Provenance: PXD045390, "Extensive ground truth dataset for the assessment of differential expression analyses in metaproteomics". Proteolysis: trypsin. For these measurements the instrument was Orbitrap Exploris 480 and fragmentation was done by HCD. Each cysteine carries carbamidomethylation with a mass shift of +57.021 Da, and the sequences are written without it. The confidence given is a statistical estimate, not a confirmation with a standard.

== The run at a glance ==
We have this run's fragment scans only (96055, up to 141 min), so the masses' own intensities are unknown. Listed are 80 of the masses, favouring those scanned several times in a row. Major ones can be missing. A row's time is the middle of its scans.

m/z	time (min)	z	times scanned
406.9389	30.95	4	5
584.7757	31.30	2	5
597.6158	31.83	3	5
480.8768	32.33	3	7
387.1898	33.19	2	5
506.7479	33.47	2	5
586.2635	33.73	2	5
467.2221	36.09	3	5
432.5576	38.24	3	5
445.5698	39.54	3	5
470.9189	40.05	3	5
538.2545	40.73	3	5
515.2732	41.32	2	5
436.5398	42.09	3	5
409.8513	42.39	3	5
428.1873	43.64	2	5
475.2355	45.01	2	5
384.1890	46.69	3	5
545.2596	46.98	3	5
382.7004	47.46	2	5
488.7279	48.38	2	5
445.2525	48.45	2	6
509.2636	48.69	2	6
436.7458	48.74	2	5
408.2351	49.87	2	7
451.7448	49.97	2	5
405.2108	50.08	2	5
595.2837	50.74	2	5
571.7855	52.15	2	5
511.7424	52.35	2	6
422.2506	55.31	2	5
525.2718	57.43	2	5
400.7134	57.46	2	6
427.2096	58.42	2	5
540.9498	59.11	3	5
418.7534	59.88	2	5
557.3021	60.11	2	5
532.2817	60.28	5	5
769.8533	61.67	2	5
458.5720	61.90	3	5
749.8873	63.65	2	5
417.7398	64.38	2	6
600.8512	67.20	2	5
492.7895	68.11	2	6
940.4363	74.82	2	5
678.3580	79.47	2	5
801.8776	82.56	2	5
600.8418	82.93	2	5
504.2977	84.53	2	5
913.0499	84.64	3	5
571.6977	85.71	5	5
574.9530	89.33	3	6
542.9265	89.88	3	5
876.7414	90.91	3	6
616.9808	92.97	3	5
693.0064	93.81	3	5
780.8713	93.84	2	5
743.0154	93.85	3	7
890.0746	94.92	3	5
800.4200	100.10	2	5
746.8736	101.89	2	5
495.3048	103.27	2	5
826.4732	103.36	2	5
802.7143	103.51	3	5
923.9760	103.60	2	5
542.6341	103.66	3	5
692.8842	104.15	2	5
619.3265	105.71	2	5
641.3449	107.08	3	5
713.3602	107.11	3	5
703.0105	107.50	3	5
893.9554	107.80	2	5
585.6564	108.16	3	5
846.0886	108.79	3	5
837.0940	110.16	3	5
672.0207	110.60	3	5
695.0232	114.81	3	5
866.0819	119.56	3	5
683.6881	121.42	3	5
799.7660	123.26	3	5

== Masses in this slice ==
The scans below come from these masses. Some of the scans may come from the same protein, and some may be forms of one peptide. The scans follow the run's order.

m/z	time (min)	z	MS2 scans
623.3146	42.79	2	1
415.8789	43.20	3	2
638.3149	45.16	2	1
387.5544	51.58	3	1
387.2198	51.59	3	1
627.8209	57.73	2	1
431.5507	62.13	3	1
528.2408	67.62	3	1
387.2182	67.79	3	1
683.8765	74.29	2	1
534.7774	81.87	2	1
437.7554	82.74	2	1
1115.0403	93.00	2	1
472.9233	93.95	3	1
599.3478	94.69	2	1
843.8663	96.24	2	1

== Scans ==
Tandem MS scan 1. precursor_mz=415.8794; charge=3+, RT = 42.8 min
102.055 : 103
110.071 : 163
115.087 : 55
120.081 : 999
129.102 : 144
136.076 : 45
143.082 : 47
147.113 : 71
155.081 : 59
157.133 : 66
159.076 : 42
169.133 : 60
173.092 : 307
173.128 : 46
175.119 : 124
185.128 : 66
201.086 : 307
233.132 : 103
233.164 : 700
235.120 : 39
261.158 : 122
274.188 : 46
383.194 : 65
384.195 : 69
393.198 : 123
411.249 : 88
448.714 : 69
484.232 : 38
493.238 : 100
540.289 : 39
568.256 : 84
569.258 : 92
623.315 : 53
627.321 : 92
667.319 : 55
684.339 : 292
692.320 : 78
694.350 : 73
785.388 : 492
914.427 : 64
Peak identities:
mz,ion
102.055,imm E
110.071,imm H
120.081,imm F
157.133,int(IA-28)
159.076,int(TG)
173.092,int(AE-28)
175.119,y1
185.128,int(IA)
201.086,int(AE)
233.164,a2
261.158,b2
274.188,y2
384.195,y7-18^2+
393.198,y7^2+
411.249,y3
448.714,y8-18^2+
484.232,y9-18^2+
493.238,y9^2+
540.289,y4
623.315,prec^2+
627.321,y5
667.319,y6-17
684.339,y6
785.388,y7
914.427,y8
Peptide: FIAETGSEHVR 0.99
From: TIM barrel protein (GR257_13320, A0A7K3VFC0, Rhizobium leguminosarum)

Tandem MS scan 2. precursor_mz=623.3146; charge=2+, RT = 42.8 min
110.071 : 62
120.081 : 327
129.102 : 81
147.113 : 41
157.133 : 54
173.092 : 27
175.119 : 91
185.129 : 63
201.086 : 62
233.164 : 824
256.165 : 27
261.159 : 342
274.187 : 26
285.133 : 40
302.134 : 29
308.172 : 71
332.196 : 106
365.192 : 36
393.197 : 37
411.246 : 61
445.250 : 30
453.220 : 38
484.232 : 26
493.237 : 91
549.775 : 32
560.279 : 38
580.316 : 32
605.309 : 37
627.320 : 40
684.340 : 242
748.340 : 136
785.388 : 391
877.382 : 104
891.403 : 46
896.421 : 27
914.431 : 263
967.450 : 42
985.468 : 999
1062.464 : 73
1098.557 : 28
The same neutral mass as scan 1, in a different charge state and at about the same time. Recurring here: scan 1's y2, y3, y5, y6, y7, y7^2+, y8 and y9^2+.
Peak identities:
mz,ion
110.071,imm H
120.081,imm F
157.133,int(IA-28)
173.092,int(AE-28)
175.119,y1
185.129,int(IA)
201.086,int(AE)
233.164,a2
261.159,b2
274.187,y2
302.134,int(AET)
332.196,b3
393.197,y7^2+
411.246,y3
484.232,y9-18^2+
493.237,y9^2+
549.775,y10^2+
627.320,y5
684.340,y6
785.388,y7
896.421,y8-18
914.431,y8
967.450,y9-18
985.468,y9
1098.557,y10
Peptide: FIAETGSEHVR 0.99
From: TIM barrel protein (GR257_13320, A0A7K3VFC0, Rhizobium leguminosarum)

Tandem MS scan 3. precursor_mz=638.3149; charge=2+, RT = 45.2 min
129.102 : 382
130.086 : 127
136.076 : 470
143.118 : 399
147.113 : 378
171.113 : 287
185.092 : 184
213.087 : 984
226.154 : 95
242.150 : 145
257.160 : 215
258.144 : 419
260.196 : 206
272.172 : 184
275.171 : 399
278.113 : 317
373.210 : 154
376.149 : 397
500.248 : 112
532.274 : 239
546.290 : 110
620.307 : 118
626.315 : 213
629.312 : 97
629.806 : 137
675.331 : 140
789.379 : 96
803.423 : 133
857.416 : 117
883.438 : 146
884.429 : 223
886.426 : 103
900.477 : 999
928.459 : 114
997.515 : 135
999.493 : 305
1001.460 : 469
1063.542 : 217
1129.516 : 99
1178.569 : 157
Peak identities: nothing assigned
Peptide: no confident match

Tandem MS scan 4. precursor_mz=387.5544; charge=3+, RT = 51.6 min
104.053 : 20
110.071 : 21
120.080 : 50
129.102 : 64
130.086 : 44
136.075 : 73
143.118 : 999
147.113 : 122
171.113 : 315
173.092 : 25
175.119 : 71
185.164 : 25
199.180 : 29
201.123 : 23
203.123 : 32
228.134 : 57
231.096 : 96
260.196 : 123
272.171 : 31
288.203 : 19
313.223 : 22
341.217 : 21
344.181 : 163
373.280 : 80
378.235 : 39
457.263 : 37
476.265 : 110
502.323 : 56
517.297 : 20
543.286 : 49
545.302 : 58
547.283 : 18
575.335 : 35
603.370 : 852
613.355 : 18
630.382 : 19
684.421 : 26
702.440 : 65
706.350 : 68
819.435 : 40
Peak identities:
mz,ion
110.071,imm H
129.102,y1-18
130.086,y1-17
136.075,imm Y
143.118,a2
147.113,y1
171.113,b2
228.134,b3
313.223,a4
341.217,b4
543.286,y5
706.350,y6
819.435,y7
Peptide: LGGILYSAHTK as its M+1 isotope 0.99
From: TIM barrel protein (GR257_13320, A0A7K3VFC0, Rhizobium leguminosarum)

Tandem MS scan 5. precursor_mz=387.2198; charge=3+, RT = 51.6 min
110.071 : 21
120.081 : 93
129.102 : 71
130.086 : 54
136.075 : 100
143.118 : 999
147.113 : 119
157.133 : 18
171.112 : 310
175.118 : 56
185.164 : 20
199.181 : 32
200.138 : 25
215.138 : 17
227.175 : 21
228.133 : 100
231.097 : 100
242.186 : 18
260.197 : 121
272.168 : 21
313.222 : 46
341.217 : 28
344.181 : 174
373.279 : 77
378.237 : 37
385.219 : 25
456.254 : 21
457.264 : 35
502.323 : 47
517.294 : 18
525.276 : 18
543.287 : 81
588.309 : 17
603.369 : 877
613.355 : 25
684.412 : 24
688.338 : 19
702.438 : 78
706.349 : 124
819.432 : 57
Peak identities:
mz,ion
110.071,imm H
129.102,y1-18
130.086,y1-17
136.075,imm Y
143.118,a2
147.113,y1
171.112,b2
199.181,int(IL-28)
200.138,a3
227.175,int(IL)
228.133,b3
313.222,a4
341.217,b4
385.219,y3
456.254,y4
525.276,y5-18
543.287,y5
688.338,y6-18
706.349,y6
819.432,y7
Peptide: LGGILYSAHTK 0.99
From: TIM barrel protein (GR257_13320, A0A7K3VFC0, Rhizobium leguminosarum)
Likely co-fragmented peptide: AVTEIIK, charge 2, m/z 387.24; its peaks: y2 260.197, y3 373.279, y4 502.323, y5 603.369, y6 702.438

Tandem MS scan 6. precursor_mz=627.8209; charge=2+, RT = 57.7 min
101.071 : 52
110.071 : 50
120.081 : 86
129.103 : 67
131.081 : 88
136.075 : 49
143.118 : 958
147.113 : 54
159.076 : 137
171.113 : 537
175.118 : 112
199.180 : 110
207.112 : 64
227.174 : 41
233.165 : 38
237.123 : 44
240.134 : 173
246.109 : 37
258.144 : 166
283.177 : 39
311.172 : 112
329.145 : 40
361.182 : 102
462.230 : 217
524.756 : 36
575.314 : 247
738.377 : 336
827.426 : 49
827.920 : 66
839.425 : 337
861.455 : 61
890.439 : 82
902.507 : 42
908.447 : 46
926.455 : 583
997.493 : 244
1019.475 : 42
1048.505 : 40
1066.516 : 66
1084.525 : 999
Peak identities:
mz,ion
131.081,int(SA-28)
136.075,imm Y
143.118,a2
159.076,int(SA)
171.113,b2
175.118,y1
240.134,b3-18
246.109,int(SAS)
258.144,b3
311.172,b4-18
361.182,y3
462.230,y4
575.314,y5
738.377,y6
839.425,y7
908.447,y8-18
926.455,y8
997.493,y9
1066.516,y10-18
1084.525,y10
Peptide: AVSASTYITGER 0.99
From: Glutathione S-transferase (gstA6, Q1MG02, Rhizobium johnstonii)

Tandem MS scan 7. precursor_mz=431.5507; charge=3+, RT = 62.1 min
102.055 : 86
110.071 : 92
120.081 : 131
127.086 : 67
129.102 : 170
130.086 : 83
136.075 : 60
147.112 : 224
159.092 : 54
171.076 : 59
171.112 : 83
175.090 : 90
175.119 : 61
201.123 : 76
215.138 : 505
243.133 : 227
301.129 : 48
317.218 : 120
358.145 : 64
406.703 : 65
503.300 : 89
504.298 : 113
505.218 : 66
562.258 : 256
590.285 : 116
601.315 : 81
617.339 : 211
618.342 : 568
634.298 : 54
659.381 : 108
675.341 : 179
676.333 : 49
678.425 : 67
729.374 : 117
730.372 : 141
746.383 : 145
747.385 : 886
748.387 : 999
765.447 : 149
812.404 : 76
Peak identities:
mz,ion
102.055,imm E
110.071,imm H
120.081,imm F
136.075,imm Y
171.112,b2
175.119,y1
406.703,y7^2+
562.258,y5
590.285,y10^2+
675.341,y6
812.404,y7
Peptide: IGYFHIGESNR 0.99
From: TIM barrel protein (GR257_13320, A0A7K3VFC0, Rhizobium leguminosarum)
Likely co-fragmented peptide: IENWGLK, charge 2, m/z 430.24; its peaks: y1 147.112, b2 243.133, y3 317.218, y4 503.300, y5 617.339, y6 746.383

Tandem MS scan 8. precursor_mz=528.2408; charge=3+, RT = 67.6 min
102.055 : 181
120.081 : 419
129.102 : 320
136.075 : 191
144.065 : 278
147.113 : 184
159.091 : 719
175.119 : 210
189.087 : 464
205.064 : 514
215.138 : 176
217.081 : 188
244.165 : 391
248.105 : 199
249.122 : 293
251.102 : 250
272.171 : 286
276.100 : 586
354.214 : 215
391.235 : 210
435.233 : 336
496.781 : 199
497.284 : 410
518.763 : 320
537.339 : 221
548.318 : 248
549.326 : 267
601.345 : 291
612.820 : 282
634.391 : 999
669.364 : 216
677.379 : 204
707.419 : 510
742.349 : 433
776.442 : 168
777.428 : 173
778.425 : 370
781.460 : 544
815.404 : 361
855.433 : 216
Peak identities:
mz,ion
102.055,imm E
129.102,y1-18
147.113,y1
159.091,imm W
189.087,a2
217.081,b2
354.214,y7^2+
497.284,y5
707.419,y7
Peptide: DTWEDNDPLAAHAK 0.90
From: TIM barrel protein (GR257_13320, A0A7K3VFC0, Rhizobium leguminosarum)
Likely co-fragmented peptide: M[Oxidation]GAFPPPVPK, charge 2, m/z 528.78; its peaks: b2 205.064, y2 244.165, b3 276.100, y5 537.339, y6 634.391, y7 781.460

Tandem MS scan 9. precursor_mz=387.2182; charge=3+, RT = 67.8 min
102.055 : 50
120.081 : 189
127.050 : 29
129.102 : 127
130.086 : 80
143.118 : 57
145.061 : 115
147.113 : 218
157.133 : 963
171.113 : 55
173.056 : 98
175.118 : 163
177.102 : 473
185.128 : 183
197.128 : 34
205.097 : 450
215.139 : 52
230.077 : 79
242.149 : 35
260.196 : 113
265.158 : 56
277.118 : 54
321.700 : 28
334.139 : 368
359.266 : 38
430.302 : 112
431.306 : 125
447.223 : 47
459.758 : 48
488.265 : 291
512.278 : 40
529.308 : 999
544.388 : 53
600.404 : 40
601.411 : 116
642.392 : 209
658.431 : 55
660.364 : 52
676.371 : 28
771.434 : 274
Peak identities:
mz,ion
102.055,imm E
120.081,imm F
143.118,int(LG-28)
157.133,a2
171.113,int(LG)
175.118,y1
177.102,int(GF-28)
185.128,b2
205.097,int(GF)
242.149,b3
265.158,y4^2+
277.118,int(FE)
321.700,y5^2+
334.139,int(GFE)
447.223,int(LGFE)
459.758,y7^2+
488.265,y8^2+
512.278,y4-17
529.308,y4
642.392,y5
771.434,y6
Peptide: ALGFEIPKER 0.99
From: Glutathione S-transferase (gstA6, Q1MG02, Rhizobium johnstonii)
Likely co-fragmented peptide: DGGLAVLK, charge 2, m/z 386.73; its peaks: y1 147.113, b2 173.056, b3 230.077, y2 260.196, y3 359.266, y4 430.302, y6 600.404

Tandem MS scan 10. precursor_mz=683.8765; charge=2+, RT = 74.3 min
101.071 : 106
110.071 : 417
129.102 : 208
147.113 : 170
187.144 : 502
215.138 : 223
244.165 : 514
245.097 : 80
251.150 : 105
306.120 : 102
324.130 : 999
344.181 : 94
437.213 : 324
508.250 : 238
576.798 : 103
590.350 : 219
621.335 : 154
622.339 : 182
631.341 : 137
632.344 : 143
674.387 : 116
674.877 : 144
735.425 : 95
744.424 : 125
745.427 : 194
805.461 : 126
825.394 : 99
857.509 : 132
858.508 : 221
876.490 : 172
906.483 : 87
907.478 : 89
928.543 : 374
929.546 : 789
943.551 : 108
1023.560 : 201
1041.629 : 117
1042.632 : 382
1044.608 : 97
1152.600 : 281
Peak identities:
mz,ion
129.102,y1-18
147.113,y1
187.144,a2
215.138,b2
344.181,b3
576.798,y9^2+
805.461,y6
876.490,y7
1023.560,y8
1152.600,y9
Peptide: TIEFAYLRPEK 0.90
From: TIM barrel protein (GR257_13320, A0A7K3VFC0, Rhizobium leguminosarum)
Likely co-fragmented peptide: DAHIALLSAASAPK, charge 2, m/z 682.88; its peaks: y2 244.165, b3 324.130, b4 437.213, b5 508.250, b6 621.335, y7 631.341, y8 744.424, y9 857.509, y10 928.543, y11 1041.629

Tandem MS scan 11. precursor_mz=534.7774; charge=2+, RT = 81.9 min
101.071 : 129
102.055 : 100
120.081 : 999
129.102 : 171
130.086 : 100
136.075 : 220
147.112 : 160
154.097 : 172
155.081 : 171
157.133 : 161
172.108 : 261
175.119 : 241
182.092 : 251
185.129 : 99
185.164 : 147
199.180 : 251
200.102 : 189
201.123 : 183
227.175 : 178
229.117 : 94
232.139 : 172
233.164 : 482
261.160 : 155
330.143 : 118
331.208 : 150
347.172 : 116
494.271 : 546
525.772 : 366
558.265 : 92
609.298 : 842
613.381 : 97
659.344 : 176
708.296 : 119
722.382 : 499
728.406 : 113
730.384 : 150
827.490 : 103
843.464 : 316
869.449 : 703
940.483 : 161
Peak identities:
mz,ion
101.071,a1
120.081,imm F
136.075,imm Y
172.108,a2
175.119,y1
182.092,b2-18
200.102,b2
201.123,int(LD-28)
229.117,int(LD)
232.139,y2
233.164,int(FL-28)
261.160,int(FL)
330.143,b3-17
331.208,y3
347.172,b3
494.271,y4
525.772,prec-18^2+
609.298,y5
722.382,y6
869.449,y7
940.483,y8
Peptide: QAFLDYVGR 0.99
From: Glutathione S-transferase (gstA6, Q1MG02, Rhizobium johnstonii)

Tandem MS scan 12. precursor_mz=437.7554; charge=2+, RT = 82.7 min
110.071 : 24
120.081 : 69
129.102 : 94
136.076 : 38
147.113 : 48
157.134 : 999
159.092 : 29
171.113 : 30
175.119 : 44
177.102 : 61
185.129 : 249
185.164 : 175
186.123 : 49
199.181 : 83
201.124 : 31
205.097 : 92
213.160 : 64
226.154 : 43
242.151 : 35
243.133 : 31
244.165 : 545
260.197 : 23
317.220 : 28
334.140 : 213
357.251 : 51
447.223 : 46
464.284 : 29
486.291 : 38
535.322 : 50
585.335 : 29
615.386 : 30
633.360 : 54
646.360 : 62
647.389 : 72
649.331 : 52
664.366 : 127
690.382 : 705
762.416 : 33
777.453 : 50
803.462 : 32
Against scan 9, this peptide measures about 285.14 Da lighter. Recurring here: that scan's b2 and b3. Shifted by that mass: that scan's y4 to 244.165 (y2 here), y5 to 357.251 (y3 here), y6 to 486.291 (y4 here).
Peak identities:
mz,ion
120.081,imm F
129.102,y1-18
147.113,y1
157.134,a2
171.113,int(LG)
177.102,int(GF-28)
185.129,b2
205.097,int(GF)
226.154,y2-18
242.151,b3
243.133,int(EI)
244.165,y2
334.140,int(GFE)
357.251,y3
447.223,int(LGFE)
486.291,y4
633.360,y5
690.382,y6
803.462,y7
Peptide: ALGFEIPK 0.99
From: Glutathione S-transferase (gstA6, Q1MG02, Rhizobium johnstonii)

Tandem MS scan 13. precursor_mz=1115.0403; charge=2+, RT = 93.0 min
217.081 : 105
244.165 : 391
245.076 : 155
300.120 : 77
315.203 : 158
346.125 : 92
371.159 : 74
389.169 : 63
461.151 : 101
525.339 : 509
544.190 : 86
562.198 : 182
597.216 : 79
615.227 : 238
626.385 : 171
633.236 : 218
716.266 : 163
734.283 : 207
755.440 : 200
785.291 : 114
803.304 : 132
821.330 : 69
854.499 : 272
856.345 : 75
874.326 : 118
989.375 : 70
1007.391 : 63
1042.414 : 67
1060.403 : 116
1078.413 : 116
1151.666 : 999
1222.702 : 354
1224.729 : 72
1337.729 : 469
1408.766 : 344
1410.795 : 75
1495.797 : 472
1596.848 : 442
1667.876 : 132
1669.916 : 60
Peak identities:
mz,ion
346.125,int(EDT)
371.159,b4-18
389.169,b4
615.227,b6-18
633.236,b6
716.266,b7-18
734.283,b7
803.304,b8-18
821.330,b8
1337.729,y13
1408.766,y14
1495.797,y15
1596.848,y16
Peptide: DVSSEDTSAVSAGKQTLADAVR plus a sodium ion in place of a proton (+21.982 Da), site not determined 0.40
From: TIM barrel protein (GR257_13320, A0A7K3VFC0, Rhizobium leguminosarum), if the peptide is right

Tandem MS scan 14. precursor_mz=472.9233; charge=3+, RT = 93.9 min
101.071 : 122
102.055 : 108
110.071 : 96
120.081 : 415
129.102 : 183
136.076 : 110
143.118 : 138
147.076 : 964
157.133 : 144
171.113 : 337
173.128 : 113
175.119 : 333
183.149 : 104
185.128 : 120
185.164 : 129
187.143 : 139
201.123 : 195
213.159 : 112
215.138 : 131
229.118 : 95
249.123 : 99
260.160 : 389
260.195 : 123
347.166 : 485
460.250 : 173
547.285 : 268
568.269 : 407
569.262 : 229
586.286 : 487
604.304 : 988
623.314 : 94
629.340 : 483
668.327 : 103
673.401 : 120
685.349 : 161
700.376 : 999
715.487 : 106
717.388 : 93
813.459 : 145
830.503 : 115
Peak identities:
mz,ion
120.081,imm F
143.118,int(LG-28)
157.133,int(AL-28)
171.113,int(LG)
173.128,int(SL-28)
175.119,y1
185.128,int(AL)
201.123,int(SL)
347.166,y3
460.250,y4
547.285,y5
604.304,y6
629.340,b5
700.376,b6
717.388,y7
813.459,b7
Peptide: FRLPDALGSLGDR 0.99
From: Hydroxylase involved in vicibactin siderophore synthesis (vbsO, Q1M4E6, Rhizobium johnstonii)

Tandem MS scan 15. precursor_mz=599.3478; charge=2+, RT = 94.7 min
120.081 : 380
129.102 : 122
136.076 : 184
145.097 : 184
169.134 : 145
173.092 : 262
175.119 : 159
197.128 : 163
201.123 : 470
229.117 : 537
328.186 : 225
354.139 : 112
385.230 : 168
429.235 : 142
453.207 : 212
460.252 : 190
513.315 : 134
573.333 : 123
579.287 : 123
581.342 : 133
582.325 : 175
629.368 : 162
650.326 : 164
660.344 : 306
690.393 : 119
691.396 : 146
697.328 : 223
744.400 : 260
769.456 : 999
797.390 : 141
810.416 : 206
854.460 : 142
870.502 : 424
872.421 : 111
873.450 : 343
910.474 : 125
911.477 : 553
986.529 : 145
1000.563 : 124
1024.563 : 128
Peak identities:
mz,ion
175.119,y1
201.123,a2
229.117,b2
328.186,b3
385.230,y7^2+
429.235,b4
460.252,y4
573.333,y5
769.456,y7
870.502,y8
Peptide: DLVTPVLPTSR 0.99
From: Hydroxylase involved in vicibactin siderophore synthesis (vbsO, Q1M4E6, Rhizobium johnstonii)
Likely co-fragmented peptide: SHEVPFILEDGQIVGR, charge 3, m/z 599.31; its peaks: b3 354.139, b4 453.207, y6 629.368, b6 697.328, y7 744.400, b7 810.416, y9 986.529

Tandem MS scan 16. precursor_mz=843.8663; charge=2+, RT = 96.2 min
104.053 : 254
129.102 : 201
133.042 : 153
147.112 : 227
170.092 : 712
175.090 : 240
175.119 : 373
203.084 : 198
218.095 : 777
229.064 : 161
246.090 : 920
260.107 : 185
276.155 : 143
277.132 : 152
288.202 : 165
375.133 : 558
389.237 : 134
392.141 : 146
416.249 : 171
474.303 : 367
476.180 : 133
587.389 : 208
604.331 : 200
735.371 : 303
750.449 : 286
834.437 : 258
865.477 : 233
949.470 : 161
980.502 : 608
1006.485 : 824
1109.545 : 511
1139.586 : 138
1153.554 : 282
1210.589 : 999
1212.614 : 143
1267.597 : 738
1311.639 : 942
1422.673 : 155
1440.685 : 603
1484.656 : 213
Peak identities:
mz,ion
104.053,imm M
129.102,y1-18
133.042,imm C(cam)
147.112,y1
175.090,a2
203.084,b2
260.107,b3
276.155,y2
389.237,y3
604.331,y5
735.371,y6
834.437,y7
949.470,y8
1006.485,y9
1153.554,y10
1210.589,y11
1267.597,y12
1484.656,y14
Peptide: MAGCGGFGDVMNTLEK 0.99
From: Glutathione S-transferase (gstA6, Q1MG02, Rhizobium johnstonii)

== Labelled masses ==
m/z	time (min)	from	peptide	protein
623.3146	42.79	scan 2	FIAETGSEHVR	TIM barrel protein (A0A7K3VFC0)
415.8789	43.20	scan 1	FIAETGSEHVR	TIM barrel protein (A0A7K3VFC0)
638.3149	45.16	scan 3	unlabelled	-
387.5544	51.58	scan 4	LGGILYSAHTK as its M+1 isotope	TIM barrel protein (A0A7K3VFC0)
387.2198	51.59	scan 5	LGGILYSAHTK	TIM barrel protein (A0A7K3VFC0)
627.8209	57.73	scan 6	AVSASTYITGER	gstA6
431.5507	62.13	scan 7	IGYFHIGESNR	TIM barrel protein (A0A7K3VFC0)
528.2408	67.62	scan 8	DTWEDNDPLAAHAK	TIM barrel protein (A0A7K3VFC0)
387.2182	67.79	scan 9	ALGFEIPKER	gstA6
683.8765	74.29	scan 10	TIEFAYLRPEK	TIM barrel protein (A0A7K3VFC0)
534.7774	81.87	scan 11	QAFLDYVGR	gstA6
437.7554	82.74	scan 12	ALGFEIPK	gstA6
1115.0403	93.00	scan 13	DVSSEDTSAVSAGKQTLADAVR with a sodium ion in place of a proton (+21.982 Da); the site is not settled (only a guess)	TIM barrel protein (A0A7K3VFC0), if the peptide is right
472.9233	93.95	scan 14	FRLPDALGSLGDR	vbsO
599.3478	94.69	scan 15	DLVTPVLPTSR	vbsO
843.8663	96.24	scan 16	MAGCGGFGDVMNTLEK	gstA6

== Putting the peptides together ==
- Scans 1, 2, 4, 5, 7, 8 and 10: 5 peptides of TIM barrel protein (GR257_13320, A0A7K3VFC0, Rhizobium leguminosarum). These scans cover residues 34-44, 103-113, 166-176, 202-212 and 261-274 of its 294 residues. Scan 13 may belong here too.
- Scans 6, 9, 11, 12 and 16: 5 peptides of Glutathione S-transferase (gstA6, Q1MG02, Rhizobium johnstonii). These scans cover residues 112-121, 124-151 and 176-184 of its 208 residues.
- Scans 14 and 15: 2 peptides of Hydroxylase involved in vicibactin siderophore synthesis (vbsO, Q1M4E6, Rhizobium johnstonii). These scans cover residues 68-78 and 340-352 of its 450 residues.